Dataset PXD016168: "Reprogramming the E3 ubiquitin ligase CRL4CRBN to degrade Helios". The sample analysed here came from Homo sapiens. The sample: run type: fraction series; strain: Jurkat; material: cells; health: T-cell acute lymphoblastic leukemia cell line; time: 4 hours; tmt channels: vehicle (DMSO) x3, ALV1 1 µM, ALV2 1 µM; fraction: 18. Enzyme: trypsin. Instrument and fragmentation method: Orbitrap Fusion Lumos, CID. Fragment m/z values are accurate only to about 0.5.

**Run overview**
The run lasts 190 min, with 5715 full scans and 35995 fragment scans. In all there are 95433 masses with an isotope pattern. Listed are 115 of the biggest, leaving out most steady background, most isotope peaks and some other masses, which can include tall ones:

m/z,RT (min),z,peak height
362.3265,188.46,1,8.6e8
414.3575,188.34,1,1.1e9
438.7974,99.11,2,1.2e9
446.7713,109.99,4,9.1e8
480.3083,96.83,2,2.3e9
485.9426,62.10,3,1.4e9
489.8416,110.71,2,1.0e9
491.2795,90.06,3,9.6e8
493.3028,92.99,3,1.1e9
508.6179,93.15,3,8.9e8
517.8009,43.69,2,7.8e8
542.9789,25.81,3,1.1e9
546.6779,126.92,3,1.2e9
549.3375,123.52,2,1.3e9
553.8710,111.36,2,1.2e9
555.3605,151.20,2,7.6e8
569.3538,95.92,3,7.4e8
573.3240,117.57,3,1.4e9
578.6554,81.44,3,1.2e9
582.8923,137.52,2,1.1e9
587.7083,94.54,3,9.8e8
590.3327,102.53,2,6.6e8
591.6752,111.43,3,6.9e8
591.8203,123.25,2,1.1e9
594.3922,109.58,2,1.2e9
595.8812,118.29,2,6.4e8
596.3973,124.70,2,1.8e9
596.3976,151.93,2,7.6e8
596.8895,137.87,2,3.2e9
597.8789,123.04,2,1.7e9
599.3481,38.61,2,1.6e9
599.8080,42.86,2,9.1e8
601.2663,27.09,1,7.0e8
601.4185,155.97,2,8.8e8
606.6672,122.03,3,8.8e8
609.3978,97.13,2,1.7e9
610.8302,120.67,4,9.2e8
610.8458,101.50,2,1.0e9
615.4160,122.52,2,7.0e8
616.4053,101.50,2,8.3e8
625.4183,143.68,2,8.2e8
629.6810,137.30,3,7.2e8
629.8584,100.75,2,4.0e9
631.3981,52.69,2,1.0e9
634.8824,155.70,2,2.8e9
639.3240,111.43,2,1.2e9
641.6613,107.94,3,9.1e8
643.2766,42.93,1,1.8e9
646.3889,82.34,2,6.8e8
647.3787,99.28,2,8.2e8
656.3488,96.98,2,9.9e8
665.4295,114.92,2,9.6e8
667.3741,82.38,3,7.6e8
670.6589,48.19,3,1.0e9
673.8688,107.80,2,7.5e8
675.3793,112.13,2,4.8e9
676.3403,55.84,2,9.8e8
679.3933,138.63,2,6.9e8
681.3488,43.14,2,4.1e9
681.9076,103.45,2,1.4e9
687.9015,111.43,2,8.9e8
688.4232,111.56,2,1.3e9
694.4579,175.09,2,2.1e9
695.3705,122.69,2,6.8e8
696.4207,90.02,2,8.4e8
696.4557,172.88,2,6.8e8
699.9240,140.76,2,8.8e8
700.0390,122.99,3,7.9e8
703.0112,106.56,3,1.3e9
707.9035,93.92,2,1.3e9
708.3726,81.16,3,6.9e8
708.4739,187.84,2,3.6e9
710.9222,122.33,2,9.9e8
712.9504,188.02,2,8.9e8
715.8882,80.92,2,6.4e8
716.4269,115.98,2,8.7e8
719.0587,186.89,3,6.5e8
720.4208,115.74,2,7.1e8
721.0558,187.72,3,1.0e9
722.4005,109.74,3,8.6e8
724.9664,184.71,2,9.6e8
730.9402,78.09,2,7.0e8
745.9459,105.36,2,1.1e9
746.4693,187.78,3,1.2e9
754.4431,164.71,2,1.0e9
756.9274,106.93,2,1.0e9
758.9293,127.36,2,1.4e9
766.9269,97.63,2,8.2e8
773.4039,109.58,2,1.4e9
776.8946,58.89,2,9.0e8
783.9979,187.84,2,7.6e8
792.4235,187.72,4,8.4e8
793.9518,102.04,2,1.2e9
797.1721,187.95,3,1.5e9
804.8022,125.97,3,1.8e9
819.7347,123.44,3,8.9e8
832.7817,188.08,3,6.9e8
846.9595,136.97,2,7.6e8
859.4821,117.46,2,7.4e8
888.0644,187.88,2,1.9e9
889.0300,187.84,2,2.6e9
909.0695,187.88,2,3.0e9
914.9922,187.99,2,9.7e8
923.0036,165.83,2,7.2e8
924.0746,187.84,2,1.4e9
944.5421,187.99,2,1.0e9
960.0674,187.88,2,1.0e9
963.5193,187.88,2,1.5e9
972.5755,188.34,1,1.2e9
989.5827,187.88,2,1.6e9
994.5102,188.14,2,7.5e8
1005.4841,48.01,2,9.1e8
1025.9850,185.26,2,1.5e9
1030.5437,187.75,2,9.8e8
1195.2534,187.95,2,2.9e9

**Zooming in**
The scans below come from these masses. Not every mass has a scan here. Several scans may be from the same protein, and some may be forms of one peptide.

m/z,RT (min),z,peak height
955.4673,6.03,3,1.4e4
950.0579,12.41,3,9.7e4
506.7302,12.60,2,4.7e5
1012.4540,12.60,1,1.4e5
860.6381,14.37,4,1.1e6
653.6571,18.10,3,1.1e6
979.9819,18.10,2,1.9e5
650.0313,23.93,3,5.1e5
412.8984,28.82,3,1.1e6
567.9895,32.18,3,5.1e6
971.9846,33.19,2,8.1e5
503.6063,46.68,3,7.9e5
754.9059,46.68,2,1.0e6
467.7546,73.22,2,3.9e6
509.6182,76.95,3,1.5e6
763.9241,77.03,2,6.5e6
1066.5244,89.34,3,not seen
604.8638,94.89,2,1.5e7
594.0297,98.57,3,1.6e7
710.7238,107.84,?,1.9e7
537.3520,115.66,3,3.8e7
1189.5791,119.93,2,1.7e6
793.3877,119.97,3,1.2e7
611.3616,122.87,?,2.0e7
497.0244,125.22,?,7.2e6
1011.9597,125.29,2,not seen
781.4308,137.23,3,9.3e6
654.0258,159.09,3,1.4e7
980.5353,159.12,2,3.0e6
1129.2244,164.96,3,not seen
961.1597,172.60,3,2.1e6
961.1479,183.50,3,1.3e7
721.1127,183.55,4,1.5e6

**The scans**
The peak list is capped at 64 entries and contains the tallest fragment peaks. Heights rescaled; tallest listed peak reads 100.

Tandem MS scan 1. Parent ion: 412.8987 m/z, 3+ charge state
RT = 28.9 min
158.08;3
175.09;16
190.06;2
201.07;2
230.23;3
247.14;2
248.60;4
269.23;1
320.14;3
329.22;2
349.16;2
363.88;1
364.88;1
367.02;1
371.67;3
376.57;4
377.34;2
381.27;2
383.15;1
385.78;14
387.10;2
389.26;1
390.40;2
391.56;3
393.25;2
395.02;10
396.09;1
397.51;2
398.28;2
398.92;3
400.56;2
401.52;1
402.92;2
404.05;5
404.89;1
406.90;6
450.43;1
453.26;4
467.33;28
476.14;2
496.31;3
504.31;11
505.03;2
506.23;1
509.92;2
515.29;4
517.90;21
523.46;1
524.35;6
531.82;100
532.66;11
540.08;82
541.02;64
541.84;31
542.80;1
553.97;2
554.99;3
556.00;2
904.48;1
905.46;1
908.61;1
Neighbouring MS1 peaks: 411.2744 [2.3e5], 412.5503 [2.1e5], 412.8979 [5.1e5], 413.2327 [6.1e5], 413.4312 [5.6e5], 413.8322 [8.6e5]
Annotation: -
ID: unidentified

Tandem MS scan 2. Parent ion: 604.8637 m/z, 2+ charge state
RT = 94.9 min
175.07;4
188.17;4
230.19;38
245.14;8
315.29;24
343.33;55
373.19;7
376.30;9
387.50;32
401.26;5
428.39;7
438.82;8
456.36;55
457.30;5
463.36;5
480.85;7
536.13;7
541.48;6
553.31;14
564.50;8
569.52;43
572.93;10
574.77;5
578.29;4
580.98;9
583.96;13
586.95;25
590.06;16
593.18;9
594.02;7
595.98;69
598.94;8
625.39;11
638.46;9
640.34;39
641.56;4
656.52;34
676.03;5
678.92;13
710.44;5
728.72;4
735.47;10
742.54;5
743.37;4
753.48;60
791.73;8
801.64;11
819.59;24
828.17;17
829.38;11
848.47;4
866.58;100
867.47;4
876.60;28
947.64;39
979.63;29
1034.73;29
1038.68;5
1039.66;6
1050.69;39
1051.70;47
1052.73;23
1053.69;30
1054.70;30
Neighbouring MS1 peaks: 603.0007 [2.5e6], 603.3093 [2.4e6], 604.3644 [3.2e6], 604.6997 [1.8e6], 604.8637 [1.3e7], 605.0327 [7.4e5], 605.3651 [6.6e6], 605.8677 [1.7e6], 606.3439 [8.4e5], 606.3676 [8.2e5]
Annotation: [(175.07, "y1"), (553.31, "y5"), (640.34, "y6"), (753.48, "y7"), (866.58, "y8"), (343.33, "b1"), (456.36, "b2"), (569.52, "b3"), (656.52, "b4"), (819.59, "b5"), (876.60, "b6"), (947.64, "b7"), (1034.73, "b8"), (245.14, "y2-NH3"), (373.19, "y4-NH3"), (735.47, "y7-H2O"), (848.47, "y8-H2O"), (638.46, "b4-H2O"), (801.64, "b5-H2O"), (315.29, "a1"), (428.39, "a2"), (541.48, "a3"), (595.98, "precursor-H2O 2+"), (457.30, "b2 iso1"), (867.47, "y8 iso1")]
ID: [TMT6plex]-LLLSYGASR, high, 99%
From: BRCA1-associated RING domain protein 1 (BARD1, Q99728)

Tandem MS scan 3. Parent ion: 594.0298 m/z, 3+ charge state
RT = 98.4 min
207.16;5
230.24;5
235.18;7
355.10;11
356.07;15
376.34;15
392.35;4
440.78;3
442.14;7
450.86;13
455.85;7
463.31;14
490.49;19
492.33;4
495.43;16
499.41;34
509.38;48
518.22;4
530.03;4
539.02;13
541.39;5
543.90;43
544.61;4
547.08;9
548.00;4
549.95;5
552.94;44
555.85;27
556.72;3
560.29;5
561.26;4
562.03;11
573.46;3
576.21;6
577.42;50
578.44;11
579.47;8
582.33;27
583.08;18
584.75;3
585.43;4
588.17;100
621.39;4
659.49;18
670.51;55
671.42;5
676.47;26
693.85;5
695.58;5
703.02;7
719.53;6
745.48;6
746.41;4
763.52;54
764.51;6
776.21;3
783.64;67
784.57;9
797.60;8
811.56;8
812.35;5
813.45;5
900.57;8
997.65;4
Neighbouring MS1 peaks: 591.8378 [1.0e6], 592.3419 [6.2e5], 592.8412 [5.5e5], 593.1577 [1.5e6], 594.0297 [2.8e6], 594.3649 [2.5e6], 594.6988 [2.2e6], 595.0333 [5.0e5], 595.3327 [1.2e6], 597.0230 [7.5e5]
Annotation: [(376.34, "y1"), (463.31, "y2"), (577.42, "y3"), (676.47, "y4"), (763.52, "y5"), (900.57, "y6"), (450.86, "y6 2+"), (997.65, "y7"), (499.41, "y7 2+"), (555.85, "y8 2+"), (719.53, "y11 2+"), (541.39, "b3"), (670.51, "b4"), (783.64, "b5"), (509.38, "b7 2+"), (552.94, "b8 2+"), (703.02, "b11 2+"), (745.48, "y5-H2O"), (490.49, "y7-H2O 2+"), (547.08, "y8-H2O 2+"), (543.90, "b8-H2O 2+"), (659.49, "b10 2+ or y4-NH3"), (588.17, "precursor-H2O 3+"), (578.44, "y3 iso1"), (671.42, "b4 iso1"), (764.51, "y5 iso1"), (784.57, "b5 iso1")]
ID: [TMT6plex]-IVVELPHSVNSK[TMT6plex], high, 99%
From: Prostaglandin reductase 3 (PTGR3, Q8N4Q0)

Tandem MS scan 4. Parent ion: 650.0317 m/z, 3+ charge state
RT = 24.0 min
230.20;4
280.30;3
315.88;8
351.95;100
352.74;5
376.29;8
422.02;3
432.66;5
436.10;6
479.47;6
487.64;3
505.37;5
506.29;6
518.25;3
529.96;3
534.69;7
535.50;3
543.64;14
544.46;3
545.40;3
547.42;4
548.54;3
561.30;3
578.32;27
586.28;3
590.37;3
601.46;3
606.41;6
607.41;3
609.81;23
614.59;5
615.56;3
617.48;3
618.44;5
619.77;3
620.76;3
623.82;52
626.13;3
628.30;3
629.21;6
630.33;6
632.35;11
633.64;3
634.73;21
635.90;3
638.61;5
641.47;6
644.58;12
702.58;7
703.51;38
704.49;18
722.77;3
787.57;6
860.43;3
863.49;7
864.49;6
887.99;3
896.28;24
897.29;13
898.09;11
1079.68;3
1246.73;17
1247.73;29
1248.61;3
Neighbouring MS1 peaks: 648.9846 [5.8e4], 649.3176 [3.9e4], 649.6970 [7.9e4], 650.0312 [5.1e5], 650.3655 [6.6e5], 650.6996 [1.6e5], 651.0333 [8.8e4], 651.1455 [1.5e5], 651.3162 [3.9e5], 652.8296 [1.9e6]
Annotation: [(376.29, "y1"), (505.37, "y2"), (606.41, "y3"), (703.51, "y4"), (863.49, "y5"), (1246.73, "y9"), (702.58, "b2"), (351.95, "b2 2+"), (479.47, "b5 2+"), (543.64, "b6 2+"), (623.82, "y9 2+ or b7 2+"), (607.41, "y3 iso1"), (704.49, "y4 iso1")]
ID: [TMT6plex]-K[TMT6plex]DPASQC[Carbamidomethyl]PTEK[TMT6plex], high, 99%
From: Transcription regulator protein BACH1 (BACH1, O14867)

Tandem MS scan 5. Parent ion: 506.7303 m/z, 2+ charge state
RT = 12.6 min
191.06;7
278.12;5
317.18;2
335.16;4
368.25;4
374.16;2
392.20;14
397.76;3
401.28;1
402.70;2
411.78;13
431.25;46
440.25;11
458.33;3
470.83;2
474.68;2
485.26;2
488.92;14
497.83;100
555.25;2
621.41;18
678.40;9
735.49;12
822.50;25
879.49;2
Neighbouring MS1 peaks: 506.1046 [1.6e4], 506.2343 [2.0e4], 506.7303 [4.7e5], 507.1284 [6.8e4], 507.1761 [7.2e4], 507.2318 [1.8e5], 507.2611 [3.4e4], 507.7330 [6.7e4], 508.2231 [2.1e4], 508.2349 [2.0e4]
Annotation: [(191.06, "y2"), (278.12, "y3"), (335.16, "y4"), (392.20, "y5"), (555.25, "y6"), (401.28, "b3"), (458.33, "b4"), (621.41, "b5"), (678.40, "b6"), (735.49, "b7"), (822.50, "b8"), (879.49, "b9"), (317.18, "y4-H2O"), (374.16, "y5-H2O"), (440.25, "b4-H2O"), (497.83, "precursor-H2O 2+")]
ID: [TMT6plex]-GGGGYGGSGD, high, 99%
From: Heterogeneous nuclear ribonucleoprotein A1 (HNRNPA1, P09651) (or a close relative)

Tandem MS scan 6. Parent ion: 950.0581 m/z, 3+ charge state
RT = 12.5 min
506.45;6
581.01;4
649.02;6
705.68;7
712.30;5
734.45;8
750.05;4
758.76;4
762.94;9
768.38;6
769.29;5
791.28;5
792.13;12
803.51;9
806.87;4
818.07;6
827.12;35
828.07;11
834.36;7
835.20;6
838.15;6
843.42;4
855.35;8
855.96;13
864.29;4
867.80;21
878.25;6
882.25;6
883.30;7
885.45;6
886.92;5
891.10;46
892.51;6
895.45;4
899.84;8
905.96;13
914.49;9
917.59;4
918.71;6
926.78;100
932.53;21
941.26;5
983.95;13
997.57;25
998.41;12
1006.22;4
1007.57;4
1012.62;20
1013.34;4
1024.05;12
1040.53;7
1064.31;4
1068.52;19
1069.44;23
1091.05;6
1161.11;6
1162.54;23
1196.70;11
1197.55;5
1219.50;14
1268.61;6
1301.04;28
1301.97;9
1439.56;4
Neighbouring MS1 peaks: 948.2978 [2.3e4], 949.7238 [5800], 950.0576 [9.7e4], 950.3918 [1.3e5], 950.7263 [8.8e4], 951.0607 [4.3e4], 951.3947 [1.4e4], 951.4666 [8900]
Annotation: [(712.30, "y6"), (883.30, "y9"), (997.57, "y11"), (1196.70, "y14"), (803.51, "b6"), (649.02, "b12 2+"), (734.45, "b15 2+"), (762.94, "b16 2+"), (827.12, "b18 2+"), (891.10, "b20 2+"), (926.78, "b21 2+"), (1069.44, "b26 2+"), (1219.50, "b29 2+"), (1301.04, "b30 2+"), (914.49, "b7-NH3"), (1068.52, "y12 or b8"), (998.41, "y11 iso1"), (1197.55, "y14 iso1")]
ID: [TMT6plex]-TDNAGDQHGGGGGGGGGAGAAGGGGGGENYDD, high, 99%
From: Heterogeneous nuclear ribonucleoprotein L (HNRNPL, P14866)

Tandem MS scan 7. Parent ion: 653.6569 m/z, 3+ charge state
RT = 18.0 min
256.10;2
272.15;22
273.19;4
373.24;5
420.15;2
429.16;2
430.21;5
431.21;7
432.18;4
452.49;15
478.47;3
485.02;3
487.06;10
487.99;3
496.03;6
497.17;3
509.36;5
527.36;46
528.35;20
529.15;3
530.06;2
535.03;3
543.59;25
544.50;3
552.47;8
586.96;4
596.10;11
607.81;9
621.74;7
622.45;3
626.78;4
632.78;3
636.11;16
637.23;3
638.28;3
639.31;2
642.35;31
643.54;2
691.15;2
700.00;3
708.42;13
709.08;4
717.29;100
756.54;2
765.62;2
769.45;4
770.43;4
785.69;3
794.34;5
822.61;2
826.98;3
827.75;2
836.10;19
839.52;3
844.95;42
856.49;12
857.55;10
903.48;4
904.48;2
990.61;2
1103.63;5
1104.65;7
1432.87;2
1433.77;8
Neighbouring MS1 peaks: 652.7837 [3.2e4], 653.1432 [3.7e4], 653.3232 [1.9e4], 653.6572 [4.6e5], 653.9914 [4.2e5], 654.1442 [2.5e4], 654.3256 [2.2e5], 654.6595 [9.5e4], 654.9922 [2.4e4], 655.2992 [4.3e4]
Annotation: [(272.15, "y2"), (373.24, "y3"), (430.21, "y4"), (527.36, "y5"), (769.45, "y7"), (856.49, "y8"), (431.21, "b2"), (642.35, "b4"), (903.48, "b6"), (452.49, "b6 2+"), (990.61, "b7"), (1103.63, "b8"), (552.47, "b8 2+"), (596.10, "b9 2+"), (717.29, "b11 2+"), (509.36, "y5-H2O"), (543.59, "b8-H2O 2+"), (643.54, "b4 iso1"), (904.48, "b6 iso1")]
ID: [TMT6plex]-NSPNNM[Oxidation]SLSNQPGTPR, high, 99%
From: Single-stranded DNA-binding protein 2 (SSBP2, P81877)

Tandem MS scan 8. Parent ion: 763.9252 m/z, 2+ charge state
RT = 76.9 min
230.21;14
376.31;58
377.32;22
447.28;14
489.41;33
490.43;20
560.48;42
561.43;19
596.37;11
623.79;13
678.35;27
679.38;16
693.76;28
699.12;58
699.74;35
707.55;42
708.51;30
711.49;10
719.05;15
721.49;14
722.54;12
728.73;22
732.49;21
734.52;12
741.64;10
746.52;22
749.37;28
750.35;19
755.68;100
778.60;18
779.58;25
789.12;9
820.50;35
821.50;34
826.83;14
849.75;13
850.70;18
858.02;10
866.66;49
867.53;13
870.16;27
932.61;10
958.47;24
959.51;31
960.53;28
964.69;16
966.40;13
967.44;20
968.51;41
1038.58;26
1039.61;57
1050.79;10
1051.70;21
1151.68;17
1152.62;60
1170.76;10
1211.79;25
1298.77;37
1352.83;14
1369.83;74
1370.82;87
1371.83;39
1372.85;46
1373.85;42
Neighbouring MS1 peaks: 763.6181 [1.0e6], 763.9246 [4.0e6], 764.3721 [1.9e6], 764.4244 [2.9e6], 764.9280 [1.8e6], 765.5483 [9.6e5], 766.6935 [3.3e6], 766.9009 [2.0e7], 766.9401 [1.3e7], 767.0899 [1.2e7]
Annotation: [(376.31, "y1"), (489.41, "y2"), (560.48, "y3"), (707.55, "y4"), (778.60, "y5"), (1050.79, "y8"), (678.35, "b4"), (749.37, "b5"), (820.50, "b6"), (967.44, "b7"), (1038.58, "b8"), (1151.68, "b9"), (561.43, "y3 iso1")]
ID: [TMT6plex]-SC[Carbamidomethyl]SNAAFALK[TMT6plex], high, 99%
From: AT-rich interactive domain-containing protein 2 (ARID2, Q68CP9)

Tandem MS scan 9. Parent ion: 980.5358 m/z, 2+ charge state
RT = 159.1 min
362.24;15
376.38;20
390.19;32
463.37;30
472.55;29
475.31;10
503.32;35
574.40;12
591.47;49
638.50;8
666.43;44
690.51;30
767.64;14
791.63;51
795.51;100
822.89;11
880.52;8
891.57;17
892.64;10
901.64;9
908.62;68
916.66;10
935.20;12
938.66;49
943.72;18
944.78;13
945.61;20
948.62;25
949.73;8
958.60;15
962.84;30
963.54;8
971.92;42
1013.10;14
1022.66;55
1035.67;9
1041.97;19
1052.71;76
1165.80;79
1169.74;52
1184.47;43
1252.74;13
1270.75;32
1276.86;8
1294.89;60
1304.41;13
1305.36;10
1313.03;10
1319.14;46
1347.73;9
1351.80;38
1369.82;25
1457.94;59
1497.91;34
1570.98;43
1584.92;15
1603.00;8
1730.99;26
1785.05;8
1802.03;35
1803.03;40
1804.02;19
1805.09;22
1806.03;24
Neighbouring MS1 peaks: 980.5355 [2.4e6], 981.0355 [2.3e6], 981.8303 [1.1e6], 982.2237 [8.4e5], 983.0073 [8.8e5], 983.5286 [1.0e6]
Annotation: [(376.38, "y1"), (463.37, "y2"), (591.47, "y3"), (690.51, "y4"), (791.63, "y5"), (938.66, "y6"), (1052.71, "y7"), (1165.80, "y8"), (1294.89, "y9"), (1457.94, "y10"), (1570.98, "y11"), (390.19, "b1"), (503.32, "b2"), (666.43, "b3"), (795.51, "b4"), (908.62, "b5"), (1022.66, "b6"), (1169.74, "b7"), (1270.75, "b8"), (1369.82, "b9"), (1497.91, "b10"), (1584.92, "b11"), (1035.67, "y7-NH3"), (1276.86, "y9-H2O"), (891.57, "b5-NH3"), (1252.74, "b8-H2O"), (1351.80, "b9-H2O"), (362.24, "a1"), (475.31, "a2"), (638.50, "a3"), (880.52, "a5"), (574.40, "y3-NH3 or y8-H2O 2+"), (971.92, "precursor-H2O 2+"), (892.64, "b5-NH3 iso1")]
ID: [TMT6plex]-C[Carbamidomethyl]LYELNFTVQSK[TMT6plex], high, 99%
From: AT-rich interactive domain-containing protein 2 (ARID2, Q68CP9)

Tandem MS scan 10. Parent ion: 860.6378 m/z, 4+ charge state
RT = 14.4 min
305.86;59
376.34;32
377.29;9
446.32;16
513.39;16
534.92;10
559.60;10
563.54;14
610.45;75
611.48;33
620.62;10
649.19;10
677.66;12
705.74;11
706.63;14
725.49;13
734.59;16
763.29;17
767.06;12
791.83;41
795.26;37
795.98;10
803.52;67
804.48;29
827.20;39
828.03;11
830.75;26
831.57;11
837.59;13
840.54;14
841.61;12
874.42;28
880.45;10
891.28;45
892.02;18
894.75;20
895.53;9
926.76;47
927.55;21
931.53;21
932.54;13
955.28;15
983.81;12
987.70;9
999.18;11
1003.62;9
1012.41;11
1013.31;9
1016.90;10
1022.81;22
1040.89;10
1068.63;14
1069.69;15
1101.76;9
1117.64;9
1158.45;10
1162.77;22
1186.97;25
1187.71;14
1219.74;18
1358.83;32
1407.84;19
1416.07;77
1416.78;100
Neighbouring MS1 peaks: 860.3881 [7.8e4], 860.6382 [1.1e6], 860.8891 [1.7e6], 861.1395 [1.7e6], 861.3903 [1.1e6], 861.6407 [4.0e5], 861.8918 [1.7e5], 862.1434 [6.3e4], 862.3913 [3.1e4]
Against scan 6, the neutral mass is about 591.37 Da heavier. The peaks in common include that scan's b6, b12 2+, b18 2+, b20 2+ and b21 2+.
Annotation: [(376.34, "y1"), (513.39, "y2"), (610.45, "y3"), (305.86, "y3 2+"), (725.49, "y4"), (840.54, "y5"), (1003.62, "y6"), (1117.64, "y7"), (559.60, "y7 2+"), (795.26, "y14 2+"), (894.75, "y17 2+"), (1158.45, "y26 2+"), (1186.97, "y27 2+"), (999.18, "y33 3+"), (446.32, "b2"), (803.52, "b6"), (931.53, "b7"), (1068.63, "b8"), (534.92, "b8 2+"), (563.54, "b9 2+"), (649.19, "b12 2+"), (827.20, "b18 2+"), (891.28, "b20 2+"), (926.76, "b21 2+"), (955.28, "b22 2+"), (983.81, "b23 2+"), (1012.41, "b24 2+"), (1040.89, "b25 2+"), (1416.07, "b32 2+"), (620.62, "b11 2+ or y18 3+"), (677.66, "b13 2+ or y21 3+"), (734.59, "b15 2+ or y24 3+"), (791.83, "b17 2+ or y27 3+"), (377.29, "y1 iso1"), (611.48, "y3 iso1"), (804.48, "b6 iso1"), (932.54, "b7 iso1")]
ID: [TMT6plex]-TDNAGDQHGGGGGGGGGAGAAGGGGGGENYDDPHK[TMT6plex], high, 99%
From: Heterogeneous nuclear ribonucleoprotein L (HNRNPL, P14866)

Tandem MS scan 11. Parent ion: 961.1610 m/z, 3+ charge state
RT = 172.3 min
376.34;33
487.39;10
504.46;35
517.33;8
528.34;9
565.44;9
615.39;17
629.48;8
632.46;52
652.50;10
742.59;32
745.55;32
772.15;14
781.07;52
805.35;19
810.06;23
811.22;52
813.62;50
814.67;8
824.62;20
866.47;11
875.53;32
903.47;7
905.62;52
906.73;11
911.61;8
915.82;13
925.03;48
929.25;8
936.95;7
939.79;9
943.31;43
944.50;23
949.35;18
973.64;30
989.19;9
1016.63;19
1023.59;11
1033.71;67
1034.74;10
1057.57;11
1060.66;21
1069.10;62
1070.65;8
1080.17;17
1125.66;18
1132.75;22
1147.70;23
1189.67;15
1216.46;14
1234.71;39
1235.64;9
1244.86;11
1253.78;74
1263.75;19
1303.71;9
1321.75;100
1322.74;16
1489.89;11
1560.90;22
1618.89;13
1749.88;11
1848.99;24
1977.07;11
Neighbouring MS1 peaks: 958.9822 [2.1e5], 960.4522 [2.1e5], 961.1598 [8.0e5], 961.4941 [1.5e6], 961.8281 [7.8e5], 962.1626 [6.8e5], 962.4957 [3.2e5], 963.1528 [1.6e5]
Annotation: [(376.34, "y1"), (504.46, "y2"), (632.46, "y3"), (745.55, "y4"), (905.62, "y5"), (1033.71, "y6"), (517.33, "y6 2+"), (1132.75, "y7"), (1263.75, "y8"), (1560.90, "y11"), (781.07, "y11 2+"), (824.62, "y12 2+"), (911.61, "y14 2+"), (1070.65, "y17 2+"), (528.34, "b3"), (629.48, "b4"), (742.59, "b5"), (813.62, "b6"), (973.64, "b7"), (1060.66, "b8"), (1147.70, "b9"), (1321.75, "b11"), (1489.89, "b13"), (1618.89, "b14"), (810.06, "b14 2+"), (1749.88, "b15"), (875.53, "b15 2+"), (1848.99, "b16"), (925.03, "b16 2+"), (1977.07, "b17"), (989.19, "b17 2+"), (1069.10, "b18 2+"), (1125.66, "b19 2+"), (1189.67, "b20 2+"), (1253.78, "b21 2+"), (615.39, "y3-NH3"), (1016.63, "y6-NH3"), (772.15, "y11-H2O 2+"), (1303.71, "b11-H2O"), (652.50, "b11-H2O 2+"), (866.47, "b15-H2O 2+"), (1244.86, "b21-H2O 2+"), (487.39, "y2-NH3 or b7 2+"), (1234.71, "b10 or y20 2+"), (814.67, "b6 iso1"), (906.73, "y5 iso1"), (1034.74, "y6 iso1"), (1322.74, "b11 iso1")]
ID: [TMT6plex]-IANTLAC[Carbamidomethyl]SSSSPAEMVQC[Carbamidomethyl]LQQK[TMT6plex], high, 99%
From: Carboxylesterase 3 (CES3, Q6UWW8)

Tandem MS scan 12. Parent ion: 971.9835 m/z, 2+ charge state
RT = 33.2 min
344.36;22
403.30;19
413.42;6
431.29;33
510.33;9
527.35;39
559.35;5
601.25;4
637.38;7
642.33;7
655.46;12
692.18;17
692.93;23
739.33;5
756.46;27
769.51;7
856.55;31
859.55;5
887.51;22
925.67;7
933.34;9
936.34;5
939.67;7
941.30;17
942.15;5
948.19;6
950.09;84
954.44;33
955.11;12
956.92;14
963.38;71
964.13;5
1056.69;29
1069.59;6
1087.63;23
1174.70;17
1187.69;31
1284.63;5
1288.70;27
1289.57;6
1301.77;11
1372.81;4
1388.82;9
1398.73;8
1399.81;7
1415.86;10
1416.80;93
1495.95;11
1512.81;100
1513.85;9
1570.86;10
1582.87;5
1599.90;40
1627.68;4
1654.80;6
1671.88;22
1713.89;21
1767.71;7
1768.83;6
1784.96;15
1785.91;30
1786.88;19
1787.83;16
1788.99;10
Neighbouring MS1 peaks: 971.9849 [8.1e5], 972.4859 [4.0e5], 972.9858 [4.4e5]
Against scan 7, this peptide measures about 16.00 Da lighter. The peaks in common include scan 7's b2, b4, y5, y7 and y8. Shifted by that mass: that scan's b6 to 887.51, b8 to 1087.63.
Annotation: [(527.35, "y5"), (655.46, "y6"), (769.51, "y7"), (856.55, "y8"), (1056.69, "y10"), (1187.69, "y11"), (1301.77, "y12"), (1415.86, "y13"), (1512.81, "y14"), (1599.90, "y15"), (344.36, "b1"), (431.29, "b2"), (642.33, "b4"), (756.46, "b5"), (887.51, "b6"), (1087.63, "b8"), (1174.70, "b9"), (1288.70, "b10"), (1416.80, "b11"), (1513.85, "b12"), (1570.86, "b13"), (1671.88, "b14"), (637.38, "y6-H2O"), (1284.63, "y12-NH3"), (1582.87, "y15-NH3"), (739.33, "b5-NH3"), (1069.59, "b8-H2O"), (1654.80, "b14-NH3"), (403.30, "a2"), (859.55, "a6"), (510.33, "b3-H2O or y5-NH3"), (963.38, "precursor-H2O 2+"), (1289.57, "b10 iso1")]
ID: [TMT6plex]-NSPNNMSLSNQPGTPR, high, 99%
From: Single-stranded DNA-binding protein 2 (SSBP2, P81877)

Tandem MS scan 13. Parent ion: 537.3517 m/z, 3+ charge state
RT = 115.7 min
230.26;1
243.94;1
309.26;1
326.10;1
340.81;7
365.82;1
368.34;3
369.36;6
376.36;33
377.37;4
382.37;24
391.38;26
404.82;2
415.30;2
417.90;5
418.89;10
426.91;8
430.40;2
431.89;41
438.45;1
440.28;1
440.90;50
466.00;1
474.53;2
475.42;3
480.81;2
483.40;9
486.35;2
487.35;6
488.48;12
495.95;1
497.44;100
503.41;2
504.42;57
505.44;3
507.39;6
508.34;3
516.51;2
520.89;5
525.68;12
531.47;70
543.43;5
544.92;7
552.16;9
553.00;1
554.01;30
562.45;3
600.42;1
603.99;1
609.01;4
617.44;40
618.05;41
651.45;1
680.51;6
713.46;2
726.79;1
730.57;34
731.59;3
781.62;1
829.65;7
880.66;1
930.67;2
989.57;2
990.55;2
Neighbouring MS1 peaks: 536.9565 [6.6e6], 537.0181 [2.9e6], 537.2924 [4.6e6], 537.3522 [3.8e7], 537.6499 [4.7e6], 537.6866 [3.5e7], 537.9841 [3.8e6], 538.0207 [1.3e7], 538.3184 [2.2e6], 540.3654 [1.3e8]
Annotation: [(376.36, "y1"), (504.42, "y2"), (617.44, "y3"), (730.57, "y4"), (829.65, "y5"), (930.67, "y6"), (543.43, "b3"), (680.51, "b4"), (340.81, "b4 2+"), (391.38, "b5 2+"), (440.90, "b6 2+"), (497.44, "b7 2+"), (554.01, "b8 2+"), (618.05, "b9 2+"), (486.35, "y2-H2O"), (487.35, "y2-NH3"), (525.68, "y7-H2O 2+"), (382.37, "b5-H2O 2+"), (488.48, "b7-H2O 2+"), (544.92, "b8-H2O 2+"), (609.01, "b9-H2O 2+"), (431.89, "b6-H2O 2+ or y9 3+"), (531.47, "precursor-H2O 3+"), (377.37, "y1 iso1"), (505.44, "y2 iso1"), (731.59, "y4 iso1")]
ID: [TMT6plex]-SLIHTVLLQK[TMT6plex], high, 99%
From: F-box/LRR-repeat protein 18 (FBXL18, Q96ME1)

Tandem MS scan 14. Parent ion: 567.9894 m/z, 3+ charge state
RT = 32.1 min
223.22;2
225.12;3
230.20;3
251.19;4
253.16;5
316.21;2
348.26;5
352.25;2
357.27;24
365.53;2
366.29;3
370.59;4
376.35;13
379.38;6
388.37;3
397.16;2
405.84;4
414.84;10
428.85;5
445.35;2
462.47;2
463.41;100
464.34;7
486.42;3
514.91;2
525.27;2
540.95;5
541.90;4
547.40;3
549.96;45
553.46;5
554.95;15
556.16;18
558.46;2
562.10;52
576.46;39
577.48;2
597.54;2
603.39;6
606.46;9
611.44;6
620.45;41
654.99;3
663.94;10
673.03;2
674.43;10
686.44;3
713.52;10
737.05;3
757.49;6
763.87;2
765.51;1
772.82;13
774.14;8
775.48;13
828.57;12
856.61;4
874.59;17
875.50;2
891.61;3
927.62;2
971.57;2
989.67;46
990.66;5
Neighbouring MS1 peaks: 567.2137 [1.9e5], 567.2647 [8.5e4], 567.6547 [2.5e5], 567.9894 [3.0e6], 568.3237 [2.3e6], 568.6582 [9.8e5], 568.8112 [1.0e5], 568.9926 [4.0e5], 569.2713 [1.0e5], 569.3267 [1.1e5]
Annotation: [(376.35, "y1"), (463.41, "y2"), (576.46, "y3"), (713.52, "y4"), (357.27, "y4 2+"), (828.57, "y5"), (414.84, "y5 2+"), (927.62, "y6"), (514.91, "y7 2+"), (686.44, "y11 2+"), (603.39, "b4"), (674.43, "b5"), (775.48, "b6"), (388.37, "b6 2+"), (874.59, "b7"), (989.67, "b8"), (620.45, "b10 2+"), (663.94, "b11 2+"), (445.35, "y2-H2O"), (558.46, "y3-H2O"), (757.49, "b6-H2O"), (428.85, "b7-H2O 2+"), (554.95, "b9-H2O 2+"), (611.44, "b10-H2O 2+"), (562.10, "precursor-H2O 3+"), (577.48, "y3 iso1"), (875.50, "b7 iso1"), (990.66, "b8 iso1")]
ID: [TMT6plex]-TTGNATVDHLSK[TMT6plex], high, 99%
From: E3 ubiquitin-protein ligase RING1 (RING1, Q06587)

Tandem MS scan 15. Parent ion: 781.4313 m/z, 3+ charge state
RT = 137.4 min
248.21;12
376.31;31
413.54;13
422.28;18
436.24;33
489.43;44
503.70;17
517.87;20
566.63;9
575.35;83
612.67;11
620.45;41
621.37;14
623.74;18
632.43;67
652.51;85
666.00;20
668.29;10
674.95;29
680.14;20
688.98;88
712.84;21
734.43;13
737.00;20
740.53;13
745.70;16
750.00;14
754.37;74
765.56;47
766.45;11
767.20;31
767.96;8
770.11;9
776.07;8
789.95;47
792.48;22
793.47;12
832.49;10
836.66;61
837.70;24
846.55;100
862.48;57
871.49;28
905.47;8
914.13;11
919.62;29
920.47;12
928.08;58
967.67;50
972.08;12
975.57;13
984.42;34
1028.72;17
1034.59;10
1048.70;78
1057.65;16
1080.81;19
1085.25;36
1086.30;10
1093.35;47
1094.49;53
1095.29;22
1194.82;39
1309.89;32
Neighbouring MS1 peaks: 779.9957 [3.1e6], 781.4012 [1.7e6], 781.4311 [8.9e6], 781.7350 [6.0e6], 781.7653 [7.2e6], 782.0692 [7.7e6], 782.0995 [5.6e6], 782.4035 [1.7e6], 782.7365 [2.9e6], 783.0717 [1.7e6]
Annotation: -
ID: unassigned

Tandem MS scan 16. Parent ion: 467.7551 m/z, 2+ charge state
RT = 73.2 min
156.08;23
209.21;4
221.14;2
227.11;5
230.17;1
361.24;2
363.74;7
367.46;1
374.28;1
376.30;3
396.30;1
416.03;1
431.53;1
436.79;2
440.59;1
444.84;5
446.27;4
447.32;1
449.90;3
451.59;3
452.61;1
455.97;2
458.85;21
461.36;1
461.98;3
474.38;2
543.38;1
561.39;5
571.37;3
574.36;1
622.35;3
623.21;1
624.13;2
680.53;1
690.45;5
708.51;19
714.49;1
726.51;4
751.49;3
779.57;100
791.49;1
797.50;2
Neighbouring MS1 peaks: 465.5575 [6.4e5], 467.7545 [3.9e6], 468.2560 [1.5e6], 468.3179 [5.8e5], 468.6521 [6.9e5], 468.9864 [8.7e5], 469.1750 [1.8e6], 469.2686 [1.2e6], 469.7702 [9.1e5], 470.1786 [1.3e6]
Annotation: [(561.39, "y5"), (458.85, "precursor-H2O 2+")]
ID: [Acetyl]-M[Oxidation]ALVTVSR, low, 40%
From: Protein phosphatase Slingshot homolog 3 (SSH3, Q8TE77), if the peptide is right

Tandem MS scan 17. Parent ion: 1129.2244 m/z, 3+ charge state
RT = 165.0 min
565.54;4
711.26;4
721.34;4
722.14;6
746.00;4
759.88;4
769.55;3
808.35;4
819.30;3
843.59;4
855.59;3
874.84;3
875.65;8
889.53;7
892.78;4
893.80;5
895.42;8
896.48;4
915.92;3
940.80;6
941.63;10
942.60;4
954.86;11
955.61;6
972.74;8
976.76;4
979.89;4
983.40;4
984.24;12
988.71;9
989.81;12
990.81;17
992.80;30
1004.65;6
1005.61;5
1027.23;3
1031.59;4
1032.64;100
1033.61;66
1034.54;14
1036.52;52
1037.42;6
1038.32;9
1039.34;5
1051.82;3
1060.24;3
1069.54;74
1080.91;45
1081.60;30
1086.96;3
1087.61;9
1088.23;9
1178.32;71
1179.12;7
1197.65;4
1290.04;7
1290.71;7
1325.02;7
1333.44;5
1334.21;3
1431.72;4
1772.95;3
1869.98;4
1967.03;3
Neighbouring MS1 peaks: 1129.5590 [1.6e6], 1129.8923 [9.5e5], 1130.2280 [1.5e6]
Annotation: [(721.34, "y6"), (808.35, "y7"), (983.40, "y18 2+"), (1080.91, "y20 2+"), (895.42, "b6"), (1333.44, "b23 2+"), (954.86, "b25 3+"), (896.48, "b6 iso1")]
ID: [TMT6plex]-YGPQYGHPPPPPPPPEYGPHADSPVLMVY, low, 60%
From: Heterogeneous nuclear ribonucleoprotein L (HNRNPL, P14866), if the peptide is right

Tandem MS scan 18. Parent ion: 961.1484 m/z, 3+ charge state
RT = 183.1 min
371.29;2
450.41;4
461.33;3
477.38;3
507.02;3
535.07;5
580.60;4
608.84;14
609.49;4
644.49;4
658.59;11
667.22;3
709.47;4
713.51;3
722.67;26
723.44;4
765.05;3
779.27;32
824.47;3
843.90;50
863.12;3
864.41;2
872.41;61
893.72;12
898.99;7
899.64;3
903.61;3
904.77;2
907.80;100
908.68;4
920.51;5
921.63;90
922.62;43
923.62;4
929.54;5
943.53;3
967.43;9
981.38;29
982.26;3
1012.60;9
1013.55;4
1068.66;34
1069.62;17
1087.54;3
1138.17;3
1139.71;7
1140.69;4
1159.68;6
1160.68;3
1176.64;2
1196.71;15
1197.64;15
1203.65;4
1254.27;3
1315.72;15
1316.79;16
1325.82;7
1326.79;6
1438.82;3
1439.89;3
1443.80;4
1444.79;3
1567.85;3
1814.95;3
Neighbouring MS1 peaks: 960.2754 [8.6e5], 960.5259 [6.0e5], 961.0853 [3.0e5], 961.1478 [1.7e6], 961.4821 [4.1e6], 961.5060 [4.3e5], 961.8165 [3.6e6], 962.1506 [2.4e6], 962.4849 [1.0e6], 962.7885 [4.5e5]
Annotation: [(709.47, "y4"), (921.63, "y6"), (461.33, "y6 2+"), (1068.66, "y7"), (535.07, "y7 2+"), (1139.71, "y8"), (1196.71, "y9"), (1325.82, "y10"), (1438.82, "y11"), (899.64, "b5"), (450.41, "b5 2+"), (1012.60, "b6"), (507.02, "b6 2+"), (1159.68, "b7"), (580.60, "b7 2+"), (608.84, "b8 2+"), (1315.72, "b9"), (658.59, "b9 2+"), (1443.80, "b10"), (722.67, "b10 2+"), (779.27, "b11 2+"), (843.90, "b12 2+"), (872.41, "b13 2+"), (907.80, "b14 2+"), (981.38, "b15 2+"), (903.61, "y6-H2O"), (713.51, "b10-H2O 2+"), (863.12, "b13-H2O 2+"), (904.77, "y6-H2O iso1"), (922.62, "y6 iso1"), (1013.55, "b6 iso1"), (1069.62, "y7 iso1"), (1140.69, "y8 iso1"), (1160.68, "b7 iso1"), (1197.64, "y9 iso1"), (1326.79, "y10 iso1"), (1439.89, "y11 iso1"), (1444.79, "b10 iso1")]
ID: [TMT6plex]-HQC[Carbamidomethyl]EDIFGVQLEGAFPDTMTK[TMT6plex], high, 99%
From: tRNA-dihydrouridine(47) synthase [NAD(P)(+)]-like (DUS3L, Q96G46)

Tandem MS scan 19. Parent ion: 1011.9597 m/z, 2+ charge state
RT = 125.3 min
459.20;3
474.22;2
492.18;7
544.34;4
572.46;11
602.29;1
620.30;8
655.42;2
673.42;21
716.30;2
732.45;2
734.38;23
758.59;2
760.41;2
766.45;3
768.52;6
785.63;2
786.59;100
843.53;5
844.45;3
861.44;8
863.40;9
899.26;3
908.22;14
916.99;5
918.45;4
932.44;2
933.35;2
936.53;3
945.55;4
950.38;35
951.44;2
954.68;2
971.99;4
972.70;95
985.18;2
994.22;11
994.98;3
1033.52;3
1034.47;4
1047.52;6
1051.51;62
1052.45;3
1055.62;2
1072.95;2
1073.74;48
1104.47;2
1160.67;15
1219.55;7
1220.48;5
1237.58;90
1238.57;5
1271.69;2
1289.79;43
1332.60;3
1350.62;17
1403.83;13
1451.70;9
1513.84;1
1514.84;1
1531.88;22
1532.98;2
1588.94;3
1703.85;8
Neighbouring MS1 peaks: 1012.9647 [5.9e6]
Annotation: [(492.18, "y5"), (620.30, "y6"), (734.38, "y7"), (863.40, "y8"), (950.38, "y9"), (1051.51, "y10"), (1237.58, "y11"), (1350.62, "y12"), (1451.70, "y13"), (572.46, "b3"), (673.42, "b4"), (786.59, "b5"), (972.70, "b6"), (1073.74, "b7"), (1160.67, "b8"), (1289.79, "b9"), (1403.83, "b10"), (1531.88, "b11"), (1588.94, "b12"), (1703.85, "b13"), (474.22, "y5-H2O"), (602.29, "y6-H2O"), (932.44, "y9-H2O"), (1033.52, "y10-H2O"), (1034.47, "y10-NH3"), (1219.55, "y11-H2O"), (1332.60, "y12-H2O"), (768.52, "b5-H2O"), (954.68, "b6-H2O"), (1055.62, "b7-H2O"), (1271.69, "b9-H2O"), (1513.84, "b11-H2O"), (544.34, "a3"), (758.59, "a5"), (951.44, "y9 iso1"), (1052.45, "y10 iso1"), (1238.57, "y11 iso1"), (1532.98, "b11 iso1")]
ID: [TMT6plex]-DNLTLWTSENQGDEGD, high, 99%
From: 14-3-3 protein beta/alpha (YWHAB, P31946)

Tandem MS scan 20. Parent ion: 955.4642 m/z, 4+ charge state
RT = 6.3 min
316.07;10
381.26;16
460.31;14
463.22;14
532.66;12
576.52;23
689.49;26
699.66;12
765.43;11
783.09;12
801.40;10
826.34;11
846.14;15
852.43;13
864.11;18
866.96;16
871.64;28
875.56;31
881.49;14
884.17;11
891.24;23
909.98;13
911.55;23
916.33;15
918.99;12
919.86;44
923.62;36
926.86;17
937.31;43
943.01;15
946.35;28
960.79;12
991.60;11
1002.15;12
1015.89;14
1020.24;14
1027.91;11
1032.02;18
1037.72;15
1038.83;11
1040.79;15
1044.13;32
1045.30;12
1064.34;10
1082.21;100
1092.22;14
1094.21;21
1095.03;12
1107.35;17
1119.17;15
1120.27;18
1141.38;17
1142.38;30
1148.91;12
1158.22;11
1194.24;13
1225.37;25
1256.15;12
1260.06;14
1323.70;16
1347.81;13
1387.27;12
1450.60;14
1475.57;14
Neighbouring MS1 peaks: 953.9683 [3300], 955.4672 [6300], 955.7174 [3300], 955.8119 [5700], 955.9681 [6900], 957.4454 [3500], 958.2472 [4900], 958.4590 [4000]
Annotation: -
ID: no peptide assigned

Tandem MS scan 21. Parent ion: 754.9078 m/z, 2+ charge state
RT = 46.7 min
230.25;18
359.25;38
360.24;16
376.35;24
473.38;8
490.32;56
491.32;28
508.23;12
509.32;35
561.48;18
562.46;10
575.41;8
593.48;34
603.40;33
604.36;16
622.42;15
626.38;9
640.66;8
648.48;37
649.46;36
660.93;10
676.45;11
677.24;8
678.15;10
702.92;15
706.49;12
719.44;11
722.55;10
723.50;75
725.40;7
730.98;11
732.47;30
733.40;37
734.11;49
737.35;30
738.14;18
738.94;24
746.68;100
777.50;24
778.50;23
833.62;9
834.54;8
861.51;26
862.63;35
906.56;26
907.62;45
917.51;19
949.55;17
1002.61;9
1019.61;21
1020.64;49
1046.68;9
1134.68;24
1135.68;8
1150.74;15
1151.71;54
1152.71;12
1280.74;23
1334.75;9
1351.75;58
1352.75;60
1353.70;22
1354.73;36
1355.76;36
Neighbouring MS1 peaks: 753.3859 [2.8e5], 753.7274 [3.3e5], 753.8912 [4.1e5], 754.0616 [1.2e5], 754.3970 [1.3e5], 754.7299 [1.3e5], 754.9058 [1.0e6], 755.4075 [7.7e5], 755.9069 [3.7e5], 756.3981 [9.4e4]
Annotation: [(376.35, "y1"), (561.48, "y3"), (648.48, "y4"), (777.50, "y5"), (906.56, "y6"), (1019.61, "y7"), (1150.74, "y8"), (359.25, "b1"), (603.40, "b3"), (732.47, "b4"), (861.51, "b5"), (473.38, "y2-NH3"), (1002.61, "y7-NH3"), (575.41, "a3"), (490.32, "b2 or y2"), (604.36, "b3 iso1")]
ID: [TMT6plex]-EMIEESANK[TMT6plex], high, 99%
From: Cell division control protein 45 homolog (CDC45, O75419)

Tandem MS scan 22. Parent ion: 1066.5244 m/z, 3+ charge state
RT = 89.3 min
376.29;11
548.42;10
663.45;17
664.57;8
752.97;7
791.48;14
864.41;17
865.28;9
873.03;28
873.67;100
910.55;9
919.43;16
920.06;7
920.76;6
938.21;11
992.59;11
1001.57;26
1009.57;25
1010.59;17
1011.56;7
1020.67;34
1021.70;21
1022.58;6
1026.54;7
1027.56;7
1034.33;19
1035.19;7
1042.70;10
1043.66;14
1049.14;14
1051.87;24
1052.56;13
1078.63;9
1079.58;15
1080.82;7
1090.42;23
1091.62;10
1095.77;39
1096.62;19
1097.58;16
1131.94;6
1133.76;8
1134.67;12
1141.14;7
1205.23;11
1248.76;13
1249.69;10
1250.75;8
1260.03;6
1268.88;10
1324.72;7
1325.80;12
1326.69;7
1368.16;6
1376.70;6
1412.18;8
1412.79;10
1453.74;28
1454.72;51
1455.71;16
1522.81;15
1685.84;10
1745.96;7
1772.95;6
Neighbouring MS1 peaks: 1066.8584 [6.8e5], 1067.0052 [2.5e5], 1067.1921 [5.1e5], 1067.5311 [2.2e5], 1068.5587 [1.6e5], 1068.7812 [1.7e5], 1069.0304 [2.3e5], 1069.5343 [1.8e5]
Annotation: [(376.29, "y1"), (548.42, "y3"), (663.45, "y4"), (791.48, "y5"), (1020.67, "y7"), (1133.76, "y8"), (1248.76, "y9"), (873.03, "y14 2+"), (1051.87, "y17 2+"), (1009.57, "b10"), (1324.72, "b13"), (1453.74, "b14"), (1325.80, "b25 2+"), (1042.70, "y17-H2O 2+"), (992.59, "b10-NH3"), (1078.63, "b11-H2O"), (1079.58, "b11-NH3"), (664.57, "y4 iso1"), (1010.59, "b10 iso1"), (1021.70, "y7 iso1"), (1249.69, "y9 iso1")]
ID: TSNHVGNGEISPMEPQGTLDITQQDTAK[TMT6plex], fairly high, 90%
From: AT-rich interactive domain-containing protein 2 (ARID2, Q68CP9)

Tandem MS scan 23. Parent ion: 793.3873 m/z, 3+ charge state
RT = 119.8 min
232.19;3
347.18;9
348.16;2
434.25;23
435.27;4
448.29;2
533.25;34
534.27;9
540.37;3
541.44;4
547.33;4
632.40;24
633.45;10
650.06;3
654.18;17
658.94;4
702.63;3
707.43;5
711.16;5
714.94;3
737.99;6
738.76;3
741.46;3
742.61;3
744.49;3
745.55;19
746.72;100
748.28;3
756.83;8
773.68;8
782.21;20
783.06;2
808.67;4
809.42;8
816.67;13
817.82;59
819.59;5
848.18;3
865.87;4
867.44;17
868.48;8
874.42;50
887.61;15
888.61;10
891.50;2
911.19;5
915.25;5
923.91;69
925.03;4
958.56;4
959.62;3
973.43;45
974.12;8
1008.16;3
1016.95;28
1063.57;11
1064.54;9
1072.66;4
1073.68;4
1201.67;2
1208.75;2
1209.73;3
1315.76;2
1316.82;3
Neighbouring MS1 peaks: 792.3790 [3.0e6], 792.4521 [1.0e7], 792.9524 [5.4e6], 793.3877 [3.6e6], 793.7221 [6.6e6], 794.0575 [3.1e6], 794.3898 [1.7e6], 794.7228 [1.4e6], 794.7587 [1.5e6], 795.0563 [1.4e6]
Annotation: [(232.19, "y2"), (347.18, "y3"), (434.25, "y4"), (533.25, "y5"), (632.40, "y6"), (745.55, "y7"), (816.67, "y8"), (887.61, "y9"), (958.56, "y10"), (1072.66, "y11"), (1201.67, "y12"), (1315.76, "y13"), (448.29, "b2"), (547.33, "b3"), (707.43, "b4"), (867.44, "b5"), (1063.57, "b7"), (654.18, "b9 2+"), (746.72, "b11 2+"), (782.21, "b12 2+"), (817.82, "b13 2+"), (923.91, "b15 2+"), (973.43, "b16 2+"), (1016.95, "b17 2+"), (435.27, "y4 iso1"), (534.27, "y5 iso1"), (633.45, "y6 iso1"), (868.48, "b5 iso1"), (888.61, "y9 iso1"), (1064.54, "b7 iso1")]
ID: [TMT6plex]-SMVC[Carbamidomethyl]C[Carbamidomethyl]PVNENAAALVVSDGR, high, 99%
From: WD repeat-containing protein 11 (WDR11, Q9BZH6)

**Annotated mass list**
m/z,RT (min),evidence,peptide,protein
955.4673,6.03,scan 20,unassigned,-
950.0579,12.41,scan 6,[TMT6plex]-TDNAGDQHGGGGGGGGGAGAAGGGGGGENYDD,HNRNPL
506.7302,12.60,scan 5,[TMT6plex]-GGGGYGGSGD,HNRNPA1 (or a close relative)
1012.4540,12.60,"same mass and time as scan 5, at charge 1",[TMT6plex]-GGGGYGGSGD,HNRNPA1 (or a close relative)
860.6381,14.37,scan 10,[TMT6plex]-TDNAGDQHGGGGGGGGGAGAAGGGGGGENYDDPHK[TMT6plex],HNRNPL
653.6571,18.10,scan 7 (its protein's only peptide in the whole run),[TMT6plex]-NSPNNM[Oxidation]SLSNQPGTPR,SSBP2 (rests on one peptide)
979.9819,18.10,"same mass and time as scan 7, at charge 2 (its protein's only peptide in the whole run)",[TMT6plex]-NSPNNM[Oxidation]SLSNQPGTPR,SSBP2 (rests on one peptide)
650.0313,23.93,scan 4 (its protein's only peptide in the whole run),[TMT6plex]-K[TMT6plex]DPASQC[Carbamidomethyl]PTEK[TMT6plex],BACH1 (rests on one peptide)
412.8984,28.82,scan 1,unassigned,-
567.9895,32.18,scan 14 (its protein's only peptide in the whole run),[TMT6plex]-TTGNATVDHLSK[TMT6plex],RING1 (rests on one peptide)
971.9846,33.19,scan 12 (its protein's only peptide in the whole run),[TMT6plex]-NSPNNMSLSNQPGTPR,SSBP2 (rests on one peptide)
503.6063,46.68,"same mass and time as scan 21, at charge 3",[TMT6plex]-EMIEESANK[TMT6plex],CDC45
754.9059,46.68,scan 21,[TMT6plex]-EMIEESANK[TMT6plex],CDC45
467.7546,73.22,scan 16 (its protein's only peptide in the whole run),[Acetyl]-M[Oxidation]ALVTVSR (only a guess),"SSH3, if the peptide is right (rests on one peptide)"
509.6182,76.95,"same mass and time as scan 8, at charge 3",[TMT6plex]-SC[Carbamidomethyl]SNAAFALK[TMT6plex],ARID2
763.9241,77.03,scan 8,[TMT6plex]-SC[Carbamidomethyl]SNAAFALK[TMT6plex],ARID2
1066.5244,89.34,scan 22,TSNHVGNGEISPMEPQGTLDITQQDTAK[TMT6plex],ARID2
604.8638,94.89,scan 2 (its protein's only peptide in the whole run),[TMT6plex]-LLLSYGASR,BARD1 (rests on one peptide)
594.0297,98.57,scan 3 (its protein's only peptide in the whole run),[TMT6plex]-IVVELPHSVNSK[TMT6plex],PTGR3 (rests on one peptide)
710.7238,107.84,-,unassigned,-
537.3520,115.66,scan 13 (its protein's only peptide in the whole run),[TMT6plex]-SLIHTVLLQK[TMT6plex],FBXL18 (rests on one peptide)
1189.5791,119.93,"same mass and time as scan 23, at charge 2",[TMT6plex]-SMVC[Carbamidomethyl]C[Carbamidomethyl]PVNENAAALVVSDGR,WDR11
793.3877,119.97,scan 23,[TMT6plex]-SMVC[Carbamidomethyl]C[Carbamidomethyl]PVNENAAALVVSDGR,WDR11
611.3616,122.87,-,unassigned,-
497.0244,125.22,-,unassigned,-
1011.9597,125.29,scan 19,[TMT6plex]-DNLTLWTSENQGDEGD,YWHAB
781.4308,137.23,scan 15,unassigned,-
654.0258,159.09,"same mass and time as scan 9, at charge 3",[TMT6plex]-C[Carbamidomethyl]LYELNFTVQSK[TMT6plex],ARID2
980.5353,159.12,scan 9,[TMT6plex]-C[Carbamidomethyl]LYELNFTVQSK[TMT6plex],ARID2
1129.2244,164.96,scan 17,[TMT6plex]-YGPQYGHPPPPPPPPEYGPHADSPVLMVY (uncertain),"HNRNPL, if the peptide is right"
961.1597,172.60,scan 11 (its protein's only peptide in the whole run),[TMT6plex]-IANTLAC[Carbamidomethyl]SSSSPAEMVQC[Carbamidomethyl]LQQK[TMT6plex],CES3 (rests on one peptide)
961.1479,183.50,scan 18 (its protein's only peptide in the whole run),[TMT6plex]-HQC[Carbamidomethyl]EDIFGVQLEGAFPDTMTK[TMT6plex],DUS3L (rests on one peptide)
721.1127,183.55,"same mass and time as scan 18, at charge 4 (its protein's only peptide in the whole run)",[TMT6plex]-HQC[Carbamidomethyl]EDIFGVQLEGAFPDTMTK[TMT6plex],DUS3L (rests on one peptide)

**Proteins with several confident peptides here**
- Scans 6 and 10: 2 peptides of Heterogeneous nuclear ribonucleoprotein L (HNRNPL, P14866). These scans cover residues 63-97 of its 589 residues. Scan 17 may belong here too.
- Scans 8, 9 and 22: 3 peptides of AT-rich interactive domain-containing protein 2 (ARID2, Q68CP9). These scans cover residues 81-90, 1381-1408 and 1814-1825 of its 1835 residues.